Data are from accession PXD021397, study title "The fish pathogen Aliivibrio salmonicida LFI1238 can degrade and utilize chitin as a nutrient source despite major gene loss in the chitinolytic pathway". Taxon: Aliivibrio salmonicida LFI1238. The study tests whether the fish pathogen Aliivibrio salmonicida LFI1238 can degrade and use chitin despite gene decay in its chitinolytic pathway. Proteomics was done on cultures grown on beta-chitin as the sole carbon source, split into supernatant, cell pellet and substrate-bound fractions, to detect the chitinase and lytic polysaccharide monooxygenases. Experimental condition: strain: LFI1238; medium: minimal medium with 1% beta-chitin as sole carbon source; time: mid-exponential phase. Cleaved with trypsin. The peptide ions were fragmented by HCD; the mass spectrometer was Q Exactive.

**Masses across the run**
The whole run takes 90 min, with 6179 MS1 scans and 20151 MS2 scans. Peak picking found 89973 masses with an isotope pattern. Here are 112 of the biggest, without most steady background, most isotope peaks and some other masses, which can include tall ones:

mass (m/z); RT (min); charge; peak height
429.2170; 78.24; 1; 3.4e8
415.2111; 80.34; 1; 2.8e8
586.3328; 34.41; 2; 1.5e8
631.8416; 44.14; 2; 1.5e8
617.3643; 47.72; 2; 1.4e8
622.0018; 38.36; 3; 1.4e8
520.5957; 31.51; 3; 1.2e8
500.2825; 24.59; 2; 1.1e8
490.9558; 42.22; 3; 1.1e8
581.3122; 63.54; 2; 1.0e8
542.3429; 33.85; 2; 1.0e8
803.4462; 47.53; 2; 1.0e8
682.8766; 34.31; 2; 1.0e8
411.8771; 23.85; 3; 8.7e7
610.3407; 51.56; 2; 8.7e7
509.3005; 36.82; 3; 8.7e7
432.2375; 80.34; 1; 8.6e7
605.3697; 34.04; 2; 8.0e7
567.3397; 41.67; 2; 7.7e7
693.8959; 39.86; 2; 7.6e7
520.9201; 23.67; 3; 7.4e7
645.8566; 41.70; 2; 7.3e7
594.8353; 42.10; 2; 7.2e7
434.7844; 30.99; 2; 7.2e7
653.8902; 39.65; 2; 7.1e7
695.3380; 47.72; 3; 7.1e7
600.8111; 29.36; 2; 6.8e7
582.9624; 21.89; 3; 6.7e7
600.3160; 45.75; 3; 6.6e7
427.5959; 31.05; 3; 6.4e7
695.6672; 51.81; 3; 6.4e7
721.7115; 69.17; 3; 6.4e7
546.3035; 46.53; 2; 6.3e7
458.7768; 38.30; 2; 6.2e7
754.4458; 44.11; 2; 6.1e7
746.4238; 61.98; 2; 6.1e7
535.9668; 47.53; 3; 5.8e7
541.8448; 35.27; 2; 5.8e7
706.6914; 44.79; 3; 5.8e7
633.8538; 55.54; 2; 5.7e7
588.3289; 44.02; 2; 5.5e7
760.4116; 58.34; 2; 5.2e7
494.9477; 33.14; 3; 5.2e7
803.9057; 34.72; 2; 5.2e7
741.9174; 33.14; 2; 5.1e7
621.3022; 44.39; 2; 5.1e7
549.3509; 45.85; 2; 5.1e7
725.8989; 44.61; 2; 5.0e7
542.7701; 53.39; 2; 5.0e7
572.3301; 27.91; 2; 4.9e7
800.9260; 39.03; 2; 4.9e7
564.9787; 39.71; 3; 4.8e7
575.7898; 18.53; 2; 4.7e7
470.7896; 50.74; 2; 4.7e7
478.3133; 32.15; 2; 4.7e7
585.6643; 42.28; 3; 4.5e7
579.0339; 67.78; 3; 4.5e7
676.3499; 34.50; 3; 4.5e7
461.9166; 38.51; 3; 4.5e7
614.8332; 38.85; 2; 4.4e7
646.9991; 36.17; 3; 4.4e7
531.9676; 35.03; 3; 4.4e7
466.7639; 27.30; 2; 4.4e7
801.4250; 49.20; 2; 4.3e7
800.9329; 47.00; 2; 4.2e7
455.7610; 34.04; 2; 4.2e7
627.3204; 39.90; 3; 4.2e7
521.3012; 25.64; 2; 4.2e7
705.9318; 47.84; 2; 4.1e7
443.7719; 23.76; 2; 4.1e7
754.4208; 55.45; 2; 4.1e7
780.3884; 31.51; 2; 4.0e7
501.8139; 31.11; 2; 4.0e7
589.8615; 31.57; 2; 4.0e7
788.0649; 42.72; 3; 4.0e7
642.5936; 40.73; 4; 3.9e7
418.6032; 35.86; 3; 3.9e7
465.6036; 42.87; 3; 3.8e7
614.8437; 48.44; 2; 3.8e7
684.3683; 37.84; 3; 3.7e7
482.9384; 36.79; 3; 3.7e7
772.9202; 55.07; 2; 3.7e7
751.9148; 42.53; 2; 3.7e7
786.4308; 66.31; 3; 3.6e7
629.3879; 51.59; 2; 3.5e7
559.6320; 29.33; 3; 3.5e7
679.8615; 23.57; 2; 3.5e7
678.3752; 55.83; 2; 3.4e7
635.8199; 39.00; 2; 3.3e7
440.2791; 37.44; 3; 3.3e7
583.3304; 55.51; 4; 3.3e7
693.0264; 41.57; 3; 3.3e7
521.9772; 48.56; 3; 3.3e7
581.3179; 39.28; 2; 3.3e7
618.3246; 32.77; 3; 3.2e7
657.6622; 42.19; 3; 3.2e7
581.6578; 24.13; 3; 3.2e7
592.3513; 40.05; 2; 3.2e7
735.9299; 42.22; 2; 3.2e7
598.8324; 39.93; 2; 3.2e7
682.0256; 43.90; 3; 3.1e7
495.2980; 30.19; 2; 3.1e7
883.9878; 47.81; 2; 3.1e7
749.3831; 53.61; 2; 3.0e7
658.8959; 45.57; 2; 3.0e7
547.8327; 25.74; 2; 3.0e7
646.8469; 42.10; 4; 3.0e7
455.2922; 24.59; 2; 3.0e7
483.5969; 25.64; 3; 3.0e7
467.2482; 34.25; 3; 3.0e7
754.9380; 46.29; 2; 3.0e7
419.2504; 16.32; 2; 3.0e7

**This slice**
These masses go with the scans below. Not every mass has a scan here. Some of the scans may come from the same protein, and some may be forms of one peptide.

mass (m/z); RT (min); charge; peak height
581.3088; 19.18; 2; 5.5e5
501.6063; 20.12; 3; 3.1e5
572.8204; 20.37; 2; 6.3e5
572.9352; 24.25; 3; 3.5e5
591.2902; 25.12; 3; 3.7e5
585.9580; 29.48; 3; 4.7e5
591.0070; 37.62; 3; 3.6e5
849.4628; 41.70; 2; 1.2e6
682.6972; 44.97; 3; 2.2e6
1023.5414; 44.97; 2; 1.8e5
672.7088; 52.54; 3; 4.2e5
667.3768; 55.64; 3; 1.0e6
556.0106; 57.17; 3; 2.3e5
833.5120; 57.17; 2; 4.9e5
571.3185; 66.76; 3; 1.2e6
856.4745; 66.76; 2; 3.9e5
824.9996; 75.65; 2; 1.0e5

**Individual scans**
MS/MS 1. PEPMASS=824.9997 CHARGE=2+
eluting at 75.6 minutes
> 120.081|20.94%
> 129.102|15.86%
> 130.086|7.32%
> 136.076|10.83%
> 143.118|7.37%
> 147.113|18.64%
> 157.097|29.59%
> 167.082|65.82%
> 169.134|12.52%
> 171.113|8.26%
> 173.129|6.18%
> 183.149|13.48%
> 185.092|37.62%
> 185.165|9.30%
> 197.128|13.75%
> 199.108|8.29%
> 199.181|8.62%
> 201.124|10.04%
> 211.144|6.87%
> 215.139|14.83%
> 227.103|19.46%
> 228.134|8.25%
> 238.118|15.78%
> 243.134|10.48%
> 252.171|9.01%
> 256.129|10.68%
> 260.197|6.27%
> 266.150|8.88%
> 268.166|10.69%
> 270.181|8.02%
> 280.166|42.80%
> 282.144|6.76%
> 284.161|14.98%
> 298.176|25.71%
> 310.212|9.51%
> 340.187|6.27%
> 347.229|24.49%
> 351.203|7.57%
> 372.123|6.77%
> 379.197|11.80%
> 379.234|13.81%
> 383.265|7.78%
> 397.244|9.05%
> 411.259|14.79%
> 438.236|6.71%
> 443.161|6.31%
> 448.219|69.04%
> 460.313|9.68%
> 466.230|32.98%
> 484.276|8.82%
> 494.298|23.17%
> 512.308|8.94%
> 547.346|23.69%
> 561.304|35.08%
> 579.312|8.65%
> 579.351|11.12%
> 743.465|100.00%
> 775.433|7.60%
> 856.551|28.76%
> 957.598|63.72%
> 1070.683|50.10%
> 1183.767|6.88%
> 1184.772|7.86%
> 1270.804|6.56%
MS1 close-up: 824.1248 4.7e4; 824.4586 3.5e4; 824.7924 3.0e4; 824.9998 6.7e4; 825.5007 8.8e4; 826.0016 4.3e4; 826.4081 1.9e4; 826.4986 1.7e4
Identified fragments: 129.10 y(1)-18 | 130.09 y(1)-17 | 143.12 int. VA-28 | 147.11 y(1) | 157.10 int. PS-28 | 167.08 int. PS-18 | 169.13 int. PV-28 | 171.11 int. VA | 173.13 int. SL-28 | 183.15 int. LP-28 | 185.09 int. PS | 197.13 int. PV | 201.12 int. SL | 211.14 int. LP | 215.14 int. LT | 238.12 int. APS-18 | 256.13 int. APS | 260.20 y(2) | 266.15 int. PVS-18 | 268.17 int. VAP | 280.17 int. PSL-18 | 282.14 b(3) | 284.16 int. PVS | 298.18 int. PSL | 310.21 int. LPV | 347.23 y(3) | 351.20 a(4) | 379.20 b(4) | 397.24 int. LPVS | 411.26 int. PSLL | 438.24 a(5) | 448.22 b(5)-18 | 460.31 y(4) | 466.23 b(5) | 484.28 int. PVSLS | 512.31 int. PSLLT | 547.35 y(5) | 561.30 b(6)-18 | 579.31 b(6) | 743.47 y(7) | 775.43 b(8)-18 | 856.55 y(8) | 957.60 y(9) | 1070.68 y(10) | 1183.77 y(11) | 1184.77 y(11) 13C | 1270.80 y(12)
Rank 1: (-17.03)-QVAPSLLTLPVSLSLK
Estimated confidence: 0.99
From: Exported protein (VSAL_II0111, B6EQ94)

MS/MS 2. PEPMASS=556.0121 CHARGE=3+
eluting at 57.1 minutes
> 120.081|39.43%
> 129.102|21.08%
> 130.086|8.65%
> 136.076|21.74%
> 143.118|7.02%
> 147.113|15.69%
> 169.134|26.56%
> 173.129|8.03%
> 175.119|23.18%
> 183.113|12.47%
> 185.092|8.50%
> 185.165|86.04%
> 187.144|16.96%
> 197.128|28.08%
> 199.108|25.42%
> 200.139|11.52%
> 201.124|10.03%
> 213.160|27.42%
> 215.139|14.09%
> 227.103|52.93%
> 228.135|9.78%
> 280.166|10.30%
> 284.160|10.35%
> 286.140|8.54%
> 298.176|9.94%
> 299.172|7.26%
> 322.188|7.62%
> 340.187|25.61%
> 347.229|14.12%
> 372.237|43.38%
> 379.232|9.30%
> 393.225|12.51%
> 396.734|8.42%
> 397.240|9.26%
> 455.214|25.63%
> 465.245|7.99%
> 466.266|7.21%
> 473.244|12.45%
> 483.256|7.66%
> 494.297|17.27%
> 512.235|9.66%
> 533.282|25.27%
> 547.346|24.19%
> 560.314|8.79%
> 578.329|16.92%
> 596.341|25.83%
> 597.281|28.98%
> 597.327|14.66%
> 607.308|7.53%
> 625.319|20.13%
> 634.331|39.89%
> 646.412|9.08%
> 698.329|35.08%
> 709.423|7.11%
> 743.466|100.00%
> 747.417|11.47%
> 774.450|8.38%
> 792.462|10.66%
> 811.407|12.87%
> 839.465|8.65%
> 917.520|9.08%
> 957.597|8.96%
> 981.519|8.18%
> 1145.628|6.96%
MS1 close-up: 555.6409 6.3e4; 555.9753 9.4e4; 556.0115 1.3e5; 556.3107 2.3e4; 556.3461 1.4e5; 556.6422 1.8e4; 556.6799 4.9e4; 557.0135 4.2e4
Relative to scan 1, this peptide measures about 17.03 Da heavier. Shared peaks include scan 1's y(1), y(3), y(5), y(7) and y(9). Shifted by that mass: scan 1's b(3) to 299.17, b(5) to 483.26, b(6) to 596.34.
Identified fragments: 129.10 y(1)-18 | 130.09 y(1)-17 | 147.11 y(1) | 200.14 a(2) | 228.14 b(2) | 280.17 int. PSL-18 | 284.16 int. PVS | 298.18 int. PSL | 299.17 b(3) | 347.23 y(3) | 372.24 y(7)^2 | 465.25 b(5)-18 | 483.26 b(5) | 547.35 y(5) | 578.33 b(6)-18 | 596.34 b(6) | 646.41 y(6) | 709.42 b(7) | 743.47 y(7) | 792.46 b(8)-18 | 957.60 y(9)
Rank 1: QVAPSLLTLPVSLSLK
Estimated confidence: 0.99
From: Exported protein (VSAL_II0111, B6EQ94)

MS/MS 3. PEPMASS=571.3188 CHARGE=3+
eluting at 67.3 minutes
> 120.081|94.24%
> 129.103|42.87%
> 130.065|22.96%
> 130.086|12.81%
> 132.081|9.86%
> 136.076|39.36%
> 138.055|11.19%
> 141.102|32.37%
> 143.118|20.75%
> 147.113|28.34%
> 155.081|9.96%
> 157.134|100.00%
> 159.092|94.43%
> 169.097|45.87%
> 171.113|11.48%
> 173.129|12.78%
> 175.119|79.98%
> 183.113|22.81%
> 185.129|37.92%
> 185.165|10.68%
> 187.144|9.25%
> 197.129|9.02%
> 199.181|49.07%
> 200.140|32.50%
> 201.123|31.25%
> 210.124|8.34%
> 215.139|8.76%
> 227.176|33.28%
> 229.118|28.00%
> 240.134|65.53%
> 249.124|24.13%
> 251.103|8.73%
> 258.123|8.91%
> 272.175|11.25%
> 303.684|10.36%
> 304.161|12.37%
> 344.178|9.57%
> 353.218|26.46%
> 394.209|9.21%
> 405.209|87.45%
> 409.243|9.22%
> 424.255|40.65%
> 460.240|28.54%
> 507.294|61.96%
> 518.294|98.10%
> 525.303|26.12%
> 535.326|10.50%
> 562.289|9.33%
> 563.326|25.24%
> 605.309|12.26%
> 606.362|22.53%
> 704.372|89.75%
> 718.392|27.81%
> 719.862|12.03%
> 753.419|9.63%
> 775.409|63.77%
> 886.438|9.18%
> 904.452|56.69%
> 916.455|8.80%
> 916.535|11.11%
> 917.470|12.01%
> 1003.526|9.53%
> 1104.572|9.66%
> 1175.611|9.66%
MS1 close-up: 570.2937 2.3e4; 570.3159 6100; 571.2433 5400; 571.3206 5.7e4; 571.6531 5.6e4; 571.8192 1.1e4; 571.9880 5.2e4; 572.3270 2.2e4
Identified fragments: 141.10 int. PA-28 | 157.13 a(2) | 159.09 immonium W | 169.10 int. PA | 173.13 int. TV-28 | 175.12 y(1) | 183.11 int. TV-18 | 185.13 b(2) | 187.14 int. LT-28 | 197.13 int. LT-18 | 201.12 int. TV | 215.14 int. LT | 229.12 int. VE | 240.13 int. PAA | 258.12 int. AW | 304.16 y(2) | 344.18 y(5)-17^2 | 353.22 b(4) | 405.21 y(3) | 424.26 b(5) | 518.29 y(4) | 525.30 int. PAALAT | 704.37 y(5) | 775.41 y(6) | 886.44 y(7)-18 | 904.45 y(7) | 1003.53 y(8) | 1104.57 y(9) | 1175.61 y(10)
Rank 1: ALPAALATVEAWLTER
Estimated confidence: 0.99
From: Alanine--tRNA ligase (alaS, B6ENH9)

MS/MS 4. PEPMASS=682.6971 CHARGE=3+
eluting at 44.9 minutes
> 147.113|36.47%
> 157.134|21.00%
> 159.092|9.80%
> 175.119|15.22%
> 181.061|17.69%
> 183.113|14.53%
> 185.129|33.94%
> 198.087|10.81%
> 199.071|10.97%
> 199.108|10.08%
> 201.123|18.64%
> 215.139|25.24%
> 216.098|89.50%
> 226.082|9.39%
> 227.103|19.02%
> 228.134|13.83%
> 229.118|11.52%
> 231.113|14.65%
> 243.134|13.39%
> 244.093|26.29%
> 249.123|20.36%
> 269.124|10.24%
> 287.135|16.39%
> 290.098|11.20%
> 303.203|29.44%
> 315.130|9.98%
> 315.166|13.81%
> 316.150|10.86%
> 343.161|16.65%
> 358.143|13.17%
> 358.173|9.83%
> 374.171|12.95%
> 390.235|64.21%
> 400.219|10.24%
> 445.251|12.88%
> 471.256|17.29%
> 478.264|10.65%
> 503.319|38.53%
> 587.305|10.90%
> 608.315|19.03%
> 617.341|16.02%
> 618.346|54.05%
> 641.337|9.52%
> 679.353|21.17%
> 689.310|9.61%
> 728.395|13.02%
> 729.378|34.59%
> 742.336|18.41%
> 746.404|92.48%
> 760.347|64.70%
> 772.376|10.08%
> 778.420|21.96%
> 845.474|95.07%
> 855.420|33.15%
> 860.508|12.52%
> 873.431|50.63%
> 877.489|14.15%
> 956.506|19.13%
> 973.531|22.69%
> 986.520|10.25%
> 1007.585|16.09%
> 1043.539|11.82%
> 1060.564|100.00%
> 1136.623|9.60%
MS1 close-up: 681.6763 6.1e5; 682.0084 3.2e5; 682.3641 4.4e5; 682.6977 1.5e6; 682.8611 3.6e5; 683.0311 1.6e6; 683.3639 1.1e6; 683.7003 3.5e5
Identified fragments: 147.11 y(1) | 157.13 a(2) | 183.11 int. IS-18 | 185.13 b(2) | 198.09 int. SQ-18 | 201.12 int. IS | 216.10 int. SQ | 228.13 int. QV | 229.12 int. DL | 244.09 int. QD | 269.12 int. ASQ-18 | 287.14 int. ASQ | 290.10 int. SSD | 303.20 y(3) | 315.17 int. SQV | 316.15 int. SDL | 343.16 int. VQD | 358.17 int. ASQA | 390.24 y(4) | 400.22 b(4) | 471.26 b(5) | 478.26 y(9)-18^2 | 503.32 y(5) | 618.35 y(6) | 728.40 y(7)-18 | 729.38 y(7)-17 | 742.34 b(8)-18 | 746.40 y(7) | 760.35 b(8) | 845.47 y(8) | 855.42 b(9)-18 | 873.43 b(9) | 956.51 y(9)-17 | 973.53 y(9) | 986.52 b(10) | 1043.54 y(10)-17 | 1060.56 y(10)
Rank 1: LASQASSDLISQVQDISGVK
Estimated confidence: 0.99
From: Alanine--tRNA ligase (alaS, B6ENH9)
Likely co-fragmented peptide: EFNEALVHQVVVAYAAGAR, charge 3, m/z 682.03; its peaks: 175.12 y(1) | 445.25 y(5) | 608.32 y(6) | 679.35 y(7) | 778.42 y(8) | 877.49 y(9)

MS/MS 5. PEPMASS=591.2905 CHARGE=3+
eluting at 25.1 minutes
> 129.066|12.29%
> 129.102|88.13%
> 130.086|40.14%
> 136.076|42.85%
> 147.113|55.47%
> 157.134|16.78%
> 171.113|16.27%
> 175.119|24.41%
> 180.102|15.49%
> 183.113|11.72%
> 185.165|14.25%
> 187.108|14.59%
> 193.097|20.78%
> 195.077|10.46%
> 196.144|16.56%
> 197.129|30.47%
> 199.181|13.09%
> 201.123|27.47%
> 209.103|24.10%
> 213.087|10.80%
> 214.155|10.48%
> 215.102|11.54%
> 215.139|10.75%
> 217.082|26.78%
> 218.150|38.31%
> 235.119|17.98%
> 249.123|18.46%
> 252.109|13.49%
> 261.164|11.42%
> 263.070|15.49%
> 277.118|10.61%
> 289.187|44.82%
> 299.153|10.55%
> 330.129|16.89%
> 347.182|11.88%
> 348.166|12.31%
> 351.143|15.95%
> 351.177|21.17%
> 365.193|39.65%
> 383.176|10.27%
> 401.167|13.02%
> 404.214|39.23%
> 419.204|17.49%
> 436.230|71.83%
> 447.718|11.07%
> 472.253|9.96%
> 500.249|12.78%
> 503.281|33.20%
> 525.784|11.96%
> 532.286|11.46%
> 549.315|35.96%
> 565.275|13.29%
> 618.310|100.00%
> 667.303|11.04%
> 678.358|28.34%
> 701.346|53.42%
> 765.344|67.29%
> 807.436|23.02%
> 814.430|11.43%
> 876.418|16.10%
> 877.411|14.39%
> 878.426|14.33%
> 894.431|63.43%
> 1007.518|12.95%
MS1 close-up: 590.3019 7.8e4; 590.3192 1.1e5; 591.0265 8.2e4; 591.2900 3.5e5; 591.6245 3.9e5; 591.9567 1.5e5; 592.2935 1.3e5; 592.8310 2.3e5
Identified fragments: 129.10 y(1)-18 | 130.09 y(1)-17 | 147.11 y(1) | 187.11 int. DV-28 | 201.12 y(2)-17 | 209.10 int. HA | 215.10 int. DV | 217.08 int. TD | 218.15 y(2) | 252.11 int. NH | 263.07 int. M(+15.99)D | 289.19 y(3) | 330.13 int. DVD | 347.18 b(3)-18 | 348.17 b(3)-17 | 351.18 y(7)-64^2 | 365.19 b(3) | 383.18 y(7)^2 | 401.17 int. DVDA | 404.21 y(4) | 419.20 b(4)-17 | 436.23 b(4) | 447.72 b(8)^2 | 503.28 y(5) | 532.29 b(5)-17 | 549.32 b(5) | 618.31 y(6) | 678.36 b(6) | 701.35 y(7)-64 | 765.34 y(7) | 814.43 y(8)-64 | 876.42 b(8)-18 | 877.41 b(8)-17 | 878.43 y(8) | 894.43 b(8) | 1007.52 b(9)
Rank 1: LNHAIETDLM(+15.99)DVDAAK
Estimated confidence: 0.99
From: Alanine--tRNA ligase (alaS, B6ENH9)

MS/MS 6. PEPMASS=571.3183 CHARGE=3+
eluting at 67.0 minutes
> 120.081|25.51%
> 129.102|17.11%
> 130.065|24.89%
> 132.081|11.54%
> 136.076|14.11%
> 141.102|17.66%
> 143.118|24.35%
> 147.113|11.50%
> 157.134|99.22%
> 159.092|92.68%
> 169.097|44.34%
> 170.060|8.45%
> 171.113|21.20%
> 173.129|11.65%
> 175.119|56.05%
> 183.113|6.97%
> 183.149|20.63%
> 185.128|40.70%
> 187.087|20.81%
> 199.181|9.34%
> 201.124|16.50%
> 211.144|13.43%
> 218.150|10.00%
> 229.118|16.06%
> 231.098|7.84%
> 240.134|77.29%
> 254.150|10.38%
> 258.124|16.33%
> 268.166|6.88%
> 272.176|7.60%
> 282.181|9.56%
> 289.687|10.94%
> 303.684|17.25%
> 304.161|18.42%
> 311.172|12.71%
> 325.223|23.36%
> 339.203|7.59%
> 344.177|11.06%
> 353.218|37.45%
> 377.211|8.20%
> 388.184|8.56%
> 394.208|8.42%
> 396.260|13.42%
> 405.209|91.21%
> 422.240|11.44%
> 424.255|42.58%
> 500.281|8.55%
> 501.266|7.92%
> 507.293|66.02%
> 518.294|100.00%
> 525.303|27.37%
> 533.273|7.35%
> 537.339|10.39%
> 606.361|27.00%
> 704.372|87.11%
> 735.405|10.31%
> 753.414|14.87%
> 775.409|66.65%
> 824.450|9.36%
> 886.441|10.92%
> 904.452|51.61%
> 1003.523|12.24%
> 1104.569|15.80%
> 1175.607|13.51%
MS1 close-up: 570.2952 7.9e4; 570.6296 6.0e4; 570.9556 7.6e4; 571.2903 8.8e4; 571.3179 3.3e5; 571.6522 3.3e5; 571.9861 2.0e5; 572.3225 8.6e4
Same precursor as scan 3 and at about the same time. Shared peaks include scan 3's y(3), y(4), y(5), y(6), y(7), y(8), y(9) and y(10).
Identified fragments: 141.10 int. PA-28 | 157.13 a(2) | 159.09 immonium W | 169.10 int. PA | 173.13 int. TV-28 | 175.12 y(1) | 183.11 int. TV-18 | 183.15 int. LP-28 | 185.13 b(2) | 201.12 int. TV | 211.14 int. LP | 229.12 int. VE | 231.10 int. TE | 240.13 int. PAA | 258.12 int. AW | 282.18 b(3) | 304.16 y(2) | 325.22 a(4) | 344.18 y(5)-17^2 | 353.22 b(4) | 388.18 y(3)-17 | 396.26 a(5) | 405.21 y(3) | 424.26 b(5) | 500.28 y(4)-18 | 501.27 y(4)-17 | 518.29 y(4) | 525.30 int. PAALAT | 537.34 b(6) | 704.37 y(5) | 775.41 y(6) | 886.44 y(7)-18 | 904.45 y(7) | 1003.52 y(8) | 1104.57 y(9) | 1175.61 y(10)
Rank 1: ALPAALATVEAWLTER
Estimated confidence: 0.99
From: Alanine--tRNA ligase (alaS, B6ENH9)

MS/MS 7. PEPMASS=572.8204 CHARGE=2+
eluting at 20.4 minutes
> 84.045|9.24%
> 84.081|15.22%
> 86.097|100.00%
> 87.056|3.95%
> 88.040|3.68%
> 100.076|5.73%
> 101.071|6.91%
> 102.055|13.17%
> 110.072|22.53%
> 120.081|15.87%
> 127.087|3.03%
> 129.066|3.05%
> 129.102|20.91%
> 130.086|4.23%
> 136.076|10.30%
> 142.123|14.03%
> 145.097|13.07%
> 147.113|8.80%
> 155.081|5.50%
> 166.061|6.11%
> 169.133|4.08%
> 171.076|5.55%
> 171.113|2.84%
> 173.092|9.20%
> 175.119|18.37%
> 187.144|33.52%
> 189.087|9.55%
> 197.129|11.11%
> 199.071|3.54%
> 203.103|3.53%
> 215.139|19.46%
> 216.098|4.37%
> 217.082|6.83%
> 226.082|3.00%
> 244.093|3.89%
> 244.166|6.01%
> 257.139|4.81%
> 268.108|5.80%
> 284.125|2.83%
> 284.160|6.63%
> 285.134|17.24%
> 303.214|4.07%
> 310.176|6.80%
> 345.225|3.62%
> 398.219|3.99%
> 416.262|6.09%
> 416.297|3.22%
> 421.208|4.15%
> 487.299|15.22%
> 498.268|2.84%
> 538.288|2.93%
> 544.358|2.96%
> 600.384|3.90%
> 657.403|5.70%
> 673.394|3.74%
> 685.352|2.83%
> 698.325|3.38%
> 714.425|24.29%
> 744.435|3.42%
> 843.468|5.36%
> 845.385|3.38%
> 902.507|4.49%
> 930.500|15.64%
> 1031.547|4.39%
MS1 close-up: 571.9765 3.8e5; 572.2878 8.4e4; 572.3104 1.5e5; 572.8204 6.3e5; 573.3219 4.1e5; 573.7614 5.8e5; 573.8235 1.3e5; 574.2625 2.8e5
Identified fragments: 84.05 immonium E-18 | 86.10 immonium L/I | 101.07 int. AG-28 | 102.06 immonium E | 129.07 int. AG | 171.08 int. TS-18 | 171.11 int. GI | 175.12 y(1) | 187.14 a(2) | 189.09 int. TS | 197.13 b(2)-18 | 199.07 int. SE-18 | 215.14 b(2) | 217.08 int. SE | 226.08 int. EGG-18 | 244.09 int. EGG | 284.16 b(3)-18 | 345.23 y(3) | 416.26 y(4) | 487.30 y(5) | 600.38 y(6) | 657.40 y(7) | 714.43 y(8) | 843.47 y(9) | 930.50 y(10) | 1031.55 y(11)
Rank 1: ITSEGGIAAGIR
Estimated confidence: 0.99
From: Alanine--tRNA ligase (alaS, B6ENH9)

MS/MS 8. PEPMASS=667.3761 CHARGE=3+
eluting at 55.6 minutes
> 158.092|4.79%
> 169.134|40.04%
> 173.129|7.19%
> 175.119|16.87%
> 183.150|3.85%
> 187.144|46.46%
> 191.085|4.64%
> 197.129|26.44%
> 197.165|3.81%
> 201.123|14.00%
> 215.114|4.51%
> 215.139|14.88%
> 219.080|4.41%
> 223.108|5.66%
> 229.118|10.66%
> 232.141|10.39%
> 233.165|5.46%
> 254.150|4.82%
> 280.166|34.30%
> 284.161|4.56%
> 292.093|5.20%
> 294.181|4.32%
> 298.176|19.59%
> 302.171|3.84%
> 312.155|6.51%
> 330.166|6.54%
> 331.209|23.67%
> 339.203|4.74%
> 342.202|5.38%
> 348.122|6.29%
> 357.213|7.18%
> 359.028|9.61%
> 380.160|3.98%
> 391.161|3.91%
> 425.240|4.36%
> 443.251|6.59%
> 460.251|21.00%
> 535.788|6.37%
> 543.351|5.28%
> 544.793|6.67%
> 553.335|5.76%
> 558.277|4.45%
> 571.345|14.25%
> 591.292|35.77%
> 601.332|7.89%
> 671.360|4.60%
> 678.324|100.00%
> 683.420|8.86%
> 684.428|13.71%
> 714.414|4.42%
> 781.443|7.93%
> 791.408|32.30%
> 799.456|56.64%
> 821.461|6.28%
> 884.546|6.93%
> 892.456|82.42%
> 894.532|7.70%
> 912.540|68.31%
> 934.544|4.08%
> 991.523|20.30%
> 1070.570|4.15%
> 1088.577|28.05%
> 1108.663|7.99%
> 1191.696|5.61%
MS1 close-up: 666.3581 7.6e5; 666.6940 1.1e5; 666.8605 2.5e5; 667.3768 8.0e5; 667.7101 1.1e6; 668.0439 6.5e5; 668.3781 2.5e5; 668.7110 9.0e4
Identified fragments: 158.09 y(1)-17 | 169.13 int. PV-28 | 173.13 int. VT-28 | 175.12 y(1) | 187.14 int. TI-28 | 191.09 int. SM-28 | 197.13 int. PV | 201.12 int. VT | 215.11 y(2)-17 | 215.14 int. TI | 219.08 int. SM | 229.12 int. LD | 232.14 y(2) | 280.17 int. PVT-18 | 284.16 int. TIS-18 | 298.18 int. PVT | 302.17 int. TIS | 312.16 int. LDT-18 | 330.17 int. LDT | 331.21 y(3) | 339.20 b(3)-18 | 342.20 int. ILD | 348.12 int. SME | 357.21 b(3) | 425.24 int. DIPV | 443.25 int. LDTI | 460.25 y(4) | 535.79 y(10)-18^2 | 543.35 a(5) | 544.79 y(10)^2 | 553.34 b(5)-18 | 571.35 b(5) | 591.29 y(5) | 601.33 y(11)^2 | 678.32 y(6) | 684.43 b(6) | 781.44 b(7)-18 | 791.41 y(7) | 799.46 b(7) | 884.55 a(8) | 892.46 y(8) | 894.53 b(8)-18 | 912.54 b(8) | 991.52 y(9) | 1070.57 y(10)-18 | 1088.58 y(10) | 1108.66 b(10) | 1191.70 b(11)-18
Rank 1: KLDTILDIPVTISMEVGR
Estimated confidence: 0.99
From: Flagellar motor switch protein FliN (fliN, B6EJD0)

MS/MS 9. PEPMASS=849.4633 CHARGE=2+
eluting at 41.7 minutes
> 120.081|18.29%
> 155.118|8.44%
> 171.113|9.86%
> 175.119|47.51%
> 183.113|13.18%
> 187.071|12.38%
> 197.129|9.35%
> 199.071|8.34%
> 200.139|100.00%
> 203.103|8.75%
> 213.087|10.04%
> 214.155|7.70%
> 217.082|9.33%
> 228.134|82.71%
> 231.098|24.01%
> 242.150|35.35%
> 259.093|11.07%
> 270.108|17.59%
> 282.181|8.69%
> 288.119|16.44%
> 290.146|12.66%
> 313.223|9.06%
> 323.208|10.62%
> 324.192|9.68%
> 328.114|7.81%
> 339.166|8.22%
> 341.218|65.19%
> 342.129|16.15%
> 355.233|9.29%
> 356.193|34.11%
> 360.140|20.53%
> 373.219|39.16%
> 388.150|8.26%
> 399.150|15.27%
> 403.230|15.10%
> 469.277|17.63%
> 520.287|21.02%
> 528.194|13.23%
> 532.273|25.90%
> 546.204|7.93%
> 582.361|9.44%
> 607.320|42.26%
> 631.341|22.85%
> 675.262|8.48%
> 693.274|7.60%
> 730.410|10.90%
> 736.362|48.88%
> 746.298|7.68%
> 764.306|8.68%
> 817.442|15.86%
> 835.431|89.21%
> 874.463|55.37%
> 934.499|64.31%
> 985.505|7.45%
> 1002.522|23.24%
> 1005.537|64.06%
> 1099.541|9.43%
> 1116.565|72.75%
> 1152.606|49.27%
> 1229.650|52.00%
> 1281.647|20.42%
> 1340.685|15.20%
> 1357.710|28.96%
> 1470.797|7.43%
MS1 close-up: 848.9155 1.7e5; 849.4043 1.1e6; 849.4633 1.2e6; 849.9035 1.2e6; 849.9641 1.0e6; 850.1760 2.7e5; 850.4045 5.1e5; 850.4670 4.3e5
Identified fragments: 175.12 y(1) | 200.14 a(2) | 214.16 int. LQ-28 | 228.13 b(2) | 242.15 int. LQ | 290.15 y(2) | 313.22 a(3) | 323.21 b(3)-18 | 324.19 b(3)-17 | 341.22 b(3) | 355.23 int. LLQ | 356.19 int. QLN | 403.23 y(3) | 469.28 b(4) | 532.27 y(4) | 582.36 b(5) | 631.34 y(5) | 730.41 y(6) | 817.44 y(7) | 874.46 y(8) | 1002.52 y(9) | 1099.54 y(10)-17 | 1116.57 y(10) | 1229.65 y(11) | 1340.69 y(12)-17 | 1357.71 y(12) | 1470.80 y(13)
Rank 1: NLLQLNQGSVVELDR
Estimated confidence: 0.99
From: Flagellar motor switch protein FliN (fliN, B6EJD0)
Likely co-fragmented peptide: ADTEEFAVVESFPTR, charge 2, m/z 849.41; its peaks: 187.07 b(2) | 288.12 b(3) | 373.22 y(3) | 520.29 y(4) | 546.20 b(5) | 607.32 y(5) | 693.27 b(6) | 736.36 y(6) | 764.31 b(7) | 835.43 y(7) | 934.50 y(8) | 1005.54 y(9) | 1152.61 y(10) | 1281.65 y(11)

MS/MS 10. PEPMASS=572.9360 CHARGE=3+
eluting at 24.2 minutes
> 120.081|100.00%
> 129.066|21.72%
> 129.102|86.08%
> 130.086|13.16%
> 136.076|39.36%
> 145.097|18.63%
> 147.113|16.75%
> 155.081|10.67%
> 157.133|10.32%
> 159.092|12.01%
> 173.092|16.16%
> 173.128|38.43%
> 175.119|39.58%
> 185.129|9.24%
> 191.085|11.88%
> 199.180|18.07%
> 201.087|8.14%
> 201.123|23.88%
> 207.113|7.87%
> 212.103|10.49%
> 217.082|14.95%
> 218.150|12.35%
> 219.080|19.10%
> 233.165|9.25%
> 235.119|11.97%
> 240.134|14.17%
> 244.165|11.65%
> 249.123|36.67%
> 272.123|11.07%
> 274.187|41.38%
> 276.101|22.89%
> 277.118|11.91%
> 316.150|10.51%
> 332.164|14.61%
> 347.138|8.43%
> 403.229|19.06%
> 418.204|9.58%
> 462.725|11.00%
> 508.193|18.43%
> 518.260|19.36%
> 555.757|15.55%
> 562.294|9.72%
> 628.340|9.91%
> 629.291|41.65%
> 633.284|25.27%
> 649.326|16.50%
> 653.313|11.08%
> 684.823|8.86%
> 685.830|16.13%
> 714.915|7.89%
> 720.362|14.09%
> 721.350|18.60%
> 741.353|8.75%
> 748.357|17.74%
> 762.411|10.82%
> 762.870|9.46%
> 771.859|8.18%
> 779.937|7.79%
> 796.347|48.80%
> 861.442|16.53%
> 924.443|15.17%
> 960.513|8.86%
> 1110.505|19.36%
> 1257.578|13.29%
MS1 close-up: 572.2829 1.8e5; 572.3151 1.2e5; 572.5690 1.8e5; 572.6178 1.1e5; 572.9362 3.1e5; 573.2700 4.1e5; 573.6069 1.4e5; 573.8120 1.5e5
Identified fragments: 120.08 immonium F | 129.07 b(2) | 136.08 immonium Y | 157.13 int. AL-28 | 175.12 y(1) | 185.13 int. AL | 191.09 int. AM(+15.99)-28 | 212.10 b(3)-64 | 219.08 int. AM(+15.99) | 274.19 y(2) | 276.10 b(3) | 332.16 int. M(+15.99)AL | 347.14 b(4) | 403.23 y(3) | 462.73 y(7)^2 | 518.26 y(4) | 555.76 y(9)^2 | 629.29 y(10)^2 | 633.28 y(5) | 685.83 y(11)^2 | 721.35 y(12)^2 | 796.35 y(6) | 924.44 y(7) | 1110.51 y(9) | 1257.58 y(10)
Rank 1: GAM(+15.99)ALFGEKYDDEVR
Estimated confidence: 0.99
From: Alanine--tRNA ligase (alaS, B6ENH9)
Likely co-fragmented peptide: FESEVYVLSKDEGGR, charge 3, m/z 572.28; its peaks: 277.12 b(2) | 418.20 y(4) | 748.36 y(7) | 861.44 y(8) | 960.51 y(9)

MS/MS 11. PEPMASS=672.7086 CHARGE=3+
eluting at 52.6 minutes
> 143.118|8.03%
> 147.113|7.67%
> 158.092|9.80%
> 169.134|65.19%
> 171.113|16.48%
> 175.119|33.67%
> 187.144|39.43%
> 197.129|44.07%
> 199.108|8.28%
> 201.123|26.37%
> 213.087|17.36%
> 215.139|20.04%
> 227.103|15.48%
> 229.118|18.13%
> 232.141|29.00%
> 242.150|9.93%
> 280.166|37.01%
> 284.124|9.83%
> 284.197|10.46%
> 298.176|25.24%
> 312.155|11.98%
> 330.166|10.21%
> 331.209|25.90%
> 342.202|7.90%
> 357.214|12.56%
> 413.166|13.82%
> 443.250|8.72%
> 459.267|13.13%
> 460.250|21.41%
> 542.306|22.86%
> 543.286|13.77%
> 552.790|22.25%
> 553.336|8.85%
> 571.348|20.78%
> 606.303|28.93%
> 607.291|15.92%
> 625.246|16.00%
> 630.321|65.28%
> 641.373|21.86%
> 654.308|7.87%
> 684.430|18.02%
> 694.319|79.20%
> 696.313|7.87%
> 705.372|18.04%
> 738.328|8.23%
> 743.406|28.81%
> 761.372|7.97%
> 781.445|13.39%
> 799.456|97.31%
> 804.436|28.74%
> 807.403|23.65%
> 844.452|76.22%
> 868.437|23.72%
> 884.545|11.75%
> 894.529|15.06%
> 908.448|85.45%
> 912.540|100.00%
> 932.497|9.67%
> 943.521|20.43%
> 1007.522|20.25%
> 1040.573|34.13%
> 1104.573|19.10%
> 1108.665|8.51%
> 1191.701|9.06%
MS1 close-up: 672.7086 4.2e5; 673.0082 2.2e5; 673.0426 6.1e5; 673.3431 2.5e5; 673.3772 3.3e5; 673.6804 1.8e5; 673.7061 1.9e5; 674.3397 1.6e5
Relative to scan 8, this peptide measures about 16.00 Da heavier. Shared peaks include scan 8's b(6), b(7), b(8), b(10), y(1), y(2), y(3) and y(4). Moved by the same mass: that scan's y(5) to 607.29, y(6) to 694.32, y(7) to 807.40, y(8) to 908.45, y(9) to 1007.52.
Identified fragments: 158.09 y(1)-17 | 169.13 int. PV-28 | 175.12 y(1) | 187.14 int. TI-28 | 197.13 int. PV | 201.12 int. VT | 215.14 int. TI | 229.12 int. LD | 232.14 y(2) | 280.17 int. PVT-18 | 298.18 int. PVT | 312.16 int. LDT-18 | 330.17 int. LDT | 331.21 y(3) | 342.20 int. ILD | 357.21 b(3) | 443.25 int. LDTI | 460.25 y(4) | 543.29 y(5)-64 | 552.79 y(10)^2 | 553.34 b(5)-18 | 571.35 b(5) | 607.29 y(5) | 630.32 y(6)-64 | 684.43 b(6) | 694.32 y(6) | 743.41 y(7)-64 | 781.45 b(7)-18 | 799.46 b(7) | 807.40 y(7) | 844.45 y(8)-64 | 884.55 a(8) | 894.53 b(8)-18 | 908.45 y(8) | 912.54 b(8) | 943.52 y(9)-64 | 1007.52 y(9) | 1040.57 y(10)-64 | 1104.57 y(10) | 1108.67 b(10) | 1191.70 b(11)-18
Rank 1: KLDTILDIPVTISM(+15.99)EVGR
Estimated confidence: 0.99
From: Flagellar motor switch protein FliN (fliN, B6EJD0)
Likely co-fragmented peptide: IGIPDPEGELQYVM(+15.99)NAVR, charge 3, m/z 673.01; its peaks: 171.11 b(2) | 284.20 b(3) | 459.27 y(4) | 606.30 y(5) | 705.37 y(6) | 868.44 y(7)

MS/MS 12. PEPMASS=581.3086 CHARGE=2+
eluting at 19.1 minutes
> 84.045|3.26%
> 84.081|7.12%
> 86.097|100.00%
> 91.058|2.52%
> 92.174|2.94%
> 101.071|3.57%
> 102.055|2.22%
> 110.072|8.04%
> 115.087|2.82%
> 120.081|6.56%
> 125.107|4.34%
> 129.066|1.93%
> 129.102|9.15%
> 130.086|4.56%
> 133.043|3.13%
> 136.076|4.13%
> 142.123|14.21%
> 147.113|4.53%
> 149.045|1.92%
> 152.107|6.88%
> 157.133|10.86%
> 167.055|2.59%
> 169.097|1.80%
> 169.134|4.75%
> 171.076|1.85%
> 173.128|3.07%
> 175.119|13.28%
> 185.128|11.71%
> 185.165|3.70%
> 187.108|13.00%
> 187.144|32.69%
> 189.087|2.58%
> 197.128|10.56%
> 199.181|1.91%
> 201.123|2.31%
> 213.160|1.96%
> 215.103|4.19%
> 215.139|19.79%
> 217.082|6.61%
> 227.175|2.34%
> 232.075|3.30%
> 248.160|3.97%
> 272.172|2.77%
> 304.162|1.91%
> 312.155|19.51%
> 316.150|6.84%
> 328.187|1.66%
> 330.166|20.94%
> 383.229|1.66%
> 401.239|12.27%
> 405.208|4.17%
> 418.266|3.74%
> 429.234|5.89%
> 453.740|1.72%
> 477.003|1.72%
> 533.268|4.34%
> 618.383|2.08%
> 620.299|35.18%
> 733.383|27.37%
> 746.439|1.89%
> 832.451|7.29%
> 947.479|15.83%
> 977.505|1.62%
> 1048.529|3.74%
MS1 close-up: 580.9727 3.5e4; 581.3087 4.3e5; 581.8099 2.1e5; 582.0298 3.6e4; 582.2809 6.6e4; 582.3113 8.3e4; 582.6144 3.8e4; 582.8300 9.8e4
Identified fragments: 84.05 immonium E-18 | 86.10 immonium L/I | 101.07 immonium Q | 102.06 immonium E | 173.13 int. IS-28 | 175.12 y(1) | 185.17 int. VI-28 | 187.11 int. DV-28 | 187.14 a(2) | 189.09 int. TD-28 | 197.13 b(2)-18 | 201.12 int. IS | 213.16 int. VI | 215.10 int. DV | 215.14 b(2) | 217.08 int. TD | 304.16 y(2) | 312.16 b(3)-18 | 316.15 int. TDV | 328.19 int. DVI | 330.17 b(3) | 401.24 a(4) | 405.21 y(3) | 429.23 b(4) | 533.27 y(4) | 620.30 y(5) | 733.38 y(6) | 832.45 y(7) | 947.48 y(8) | 1048.53 y(9)
Rank 1: LTDVISQTER
Estimated confidence: 0.99
From: Flagellar motor switch protein FliN (fliN, B6EJD0)

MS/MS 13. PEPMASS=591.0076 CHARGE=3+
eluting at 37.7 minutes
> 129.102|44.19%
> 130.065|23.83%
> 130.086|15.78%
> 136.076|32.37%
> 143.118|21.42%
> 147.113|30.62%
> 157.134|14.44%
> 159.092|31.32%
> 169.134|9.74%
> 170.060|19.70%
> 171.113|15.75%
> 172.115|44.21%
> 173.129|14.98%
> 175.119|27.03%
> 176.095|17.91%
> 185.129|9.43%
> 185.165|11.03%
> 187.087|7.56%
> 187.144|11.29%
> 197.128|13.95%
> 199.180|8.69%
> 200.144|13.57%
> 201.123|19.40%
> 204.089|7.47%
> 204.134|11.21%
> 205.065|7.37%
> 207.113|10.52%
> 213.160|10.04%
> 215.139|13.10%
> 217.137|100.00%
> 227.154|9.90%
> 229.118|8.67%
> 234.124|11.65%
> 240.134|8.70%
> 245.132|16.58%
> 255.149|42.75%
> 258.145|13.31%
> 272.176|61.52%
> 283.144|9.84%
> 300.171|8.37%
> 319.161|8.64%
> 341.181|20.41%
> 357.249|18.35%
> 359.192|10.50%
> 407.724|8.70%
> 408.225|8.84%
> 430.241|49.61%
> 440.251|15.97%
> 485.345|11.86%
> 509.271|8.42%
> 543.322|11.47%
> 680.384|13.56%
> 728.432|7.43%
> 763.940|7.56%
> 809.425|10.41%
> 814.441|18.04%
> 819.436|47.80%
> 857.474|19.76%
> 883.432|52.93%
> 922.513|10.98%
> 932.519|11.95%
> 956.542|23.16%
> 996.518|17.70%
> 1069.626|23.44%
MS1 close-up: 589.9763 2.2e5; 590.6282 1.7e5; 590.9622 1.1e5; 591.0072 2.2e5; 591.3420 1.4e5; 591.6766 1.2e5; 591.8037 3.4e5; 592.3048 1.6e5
Identified fragments: 129.10 y(1)-18 | 130.09 y(1)-17 | 147.11 y(1) | 217.14 a(2) | 240.13 int. LSG-18 | 245.13 b(2) | 258.15 int. LSG | 341.18 int. DKP | 357.25 y(3) | 359.19 int. SGLT | 485.35 y(4) | 728.43 y(6) | 763.94 y(14)^2 | 857.47 y(7) | 956.54 y(8) | 1069.63 y(9)
Rank 1: MLSGLTVLVEQDKPIK
Estimated confidence: 0.99
From: Exported protein (VSAL_II0111, B6EQ94)
Likely co-fragmented peptide: WLGGM(+15.99)LTNFK, charge 2, m/z 591.80; its peaks: 300.17 b(2) | 408.23 y(3) | 509.27 y(4) | 883.43 y(8) | 996.52 y(9)

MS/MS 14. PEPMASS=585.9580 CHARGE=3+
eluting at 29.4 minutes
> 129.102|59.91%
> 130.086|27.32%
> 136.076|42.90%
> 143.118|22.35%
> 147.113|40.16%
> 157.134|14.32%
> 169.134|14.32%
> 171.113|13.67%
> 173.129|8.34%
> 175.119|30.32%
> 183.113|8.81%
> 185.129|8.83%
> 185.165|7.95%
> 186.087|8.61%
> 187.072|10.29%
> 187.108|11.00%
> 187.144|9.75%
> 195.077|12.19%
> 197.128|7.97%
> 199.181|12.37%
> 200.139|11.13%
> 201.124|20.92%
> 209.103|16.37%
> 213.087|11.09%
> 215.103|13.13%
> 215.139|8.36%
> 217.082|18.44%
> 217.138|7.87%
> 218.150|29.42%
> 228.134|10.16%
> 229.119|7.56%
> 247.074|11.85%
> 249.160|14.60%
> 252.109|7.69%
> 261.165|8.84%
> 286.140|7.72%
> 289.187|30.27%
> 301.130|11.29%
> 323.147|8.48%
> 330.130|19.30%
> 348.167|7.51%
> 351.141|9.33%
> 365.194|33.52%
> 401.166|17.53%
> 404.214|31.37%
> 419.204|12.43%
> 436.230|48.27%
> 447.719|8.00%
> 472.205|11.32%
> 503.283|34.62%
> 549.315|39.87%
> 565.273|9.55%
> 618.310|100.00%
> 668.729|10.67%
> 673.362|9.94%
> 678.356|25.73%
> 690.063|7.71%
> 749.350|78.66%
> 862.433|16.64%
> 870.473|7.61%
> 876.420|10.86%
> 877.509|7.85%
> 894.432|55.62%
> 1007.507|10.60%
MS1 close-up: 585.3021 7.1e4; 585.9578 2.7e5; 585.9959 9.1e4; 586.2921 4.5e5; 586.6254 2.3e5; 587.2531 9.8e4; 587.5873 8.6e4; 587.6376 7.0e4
Relative to scan 5, the neutral mass is about 16.00 Da lighter. The peaks in common include scan 5's b(8)^2, b(9), y(1), y(2), y(3), y(4), y(5) and y(6). Shifted by that mass: scan 5's y(7) to 749.35, y(8) to 862.43.
Identified fragments: 129.10 y(1)-18 | 130.09 y(1)-17 | 147.11 y(1) | 157.13 int. AI-28 | 185.13 int. AI | 187.07 int. DA | 187.11 int. DV-28 | 200.14 a(2) | 201.12 y(2)-17 | 209.10 int. HA | 215.10 int. DV | 217.08 int. TD | 218.15 y(2) | 228.13 b(2) | 229.12 int. DL | 247.07 int. MD | 252.11 int. NH | 286.14 int. VDA | 289.19 y(3) | 323.15 int. NHA | 330.13 int. DVD | 348.17 b(3)-17 | 365.19 b(3) | 401.17 int. DVDA | 404.21 y(4) | 419.20 b(4)-17 | 436.23 b(4) | 447.72 b(8)^2 | 503.28 y(5) | 549.32 b(5) | 618.31 y(6) | 678.36 b(6) | 749.35 y(7) | 862.43 y(8) | 876.42 b(8)-18 | 894.43 b(8) | 1007.51 b(9)
Rank 1: LNHAIETDLMDVDAAK
Estimated confidence: 0.99
From: Alanine--tRNA ligase (alaS, B6ENH9)

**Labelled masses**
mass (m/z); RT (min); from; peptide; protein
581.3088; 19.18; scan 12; LTDVISQTER; fliN
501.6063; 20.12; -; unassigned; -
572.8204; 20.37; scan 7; ITSEGGIAAGIR; alaS
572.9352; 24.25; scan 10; GAM(+15.99)ALFGEKYDDEVR; alaS
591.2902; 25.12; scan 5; LNHAIETDLM(+15.99)DVDAAK; alaS
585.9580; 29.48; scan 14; LNHAIETDLMDVDAAK; alaS
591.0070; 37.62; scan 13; MLSGLTVLVEQDKPIK; Exported protein (B6EQ94)
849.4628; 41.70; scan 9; NLLQLNQGSVVELDR; fliN
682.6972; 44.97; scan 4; LASQASSDLISQVQDISGVK; alaS
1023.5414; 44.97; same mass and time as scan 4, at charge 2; LASQASSDLISQVQDISGVK; alaS
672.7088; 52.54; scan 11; KLDTILDIPVTISM(+15.99)EVGR; fliN
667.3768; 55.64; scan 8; KLDTILDIPVTISMEVGR; fliN
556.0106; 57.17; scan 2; QVAPSLLTLPVSLSLK; Exported protein (B6EQ94)
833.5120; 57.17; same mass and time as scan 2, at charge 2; QVAPSLLTLPVSLSLK; Exported protein (B6EQ94)
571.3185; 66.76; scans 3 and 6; ALPAALATVEAWLTER; alaS
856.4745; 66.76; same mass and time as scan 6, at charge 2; ALPAALATVEAWLTER; alaS
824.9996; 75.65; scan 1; (-17.03)-QVAPSLLTLPVSLSLK; Exported protein (B6EQ94)

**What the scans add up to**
- Scans 1, 2 and 13: 2 peptides of Exported protein (VSAL_II0111, B6EQ94). These scans cover residues 111-126 and 237-252 of its 255 residues.
- Scans 3, 4, 5, 6, 7, 10 and 14: 5 peptides of Alanine--tRNA ligase (alaS, B6ENH9). These scans cover residues 620-635, 638-652, 680-691, 737-756 and 843-858 of its 860 residues.
- Scans 8, 9, 11 and 12: 3 peptides of Flagellar motor switch protein FliN (fliN, B6EJD0). These scans cover residues 44-61, 68-82 and 113-122 of its 127 residues.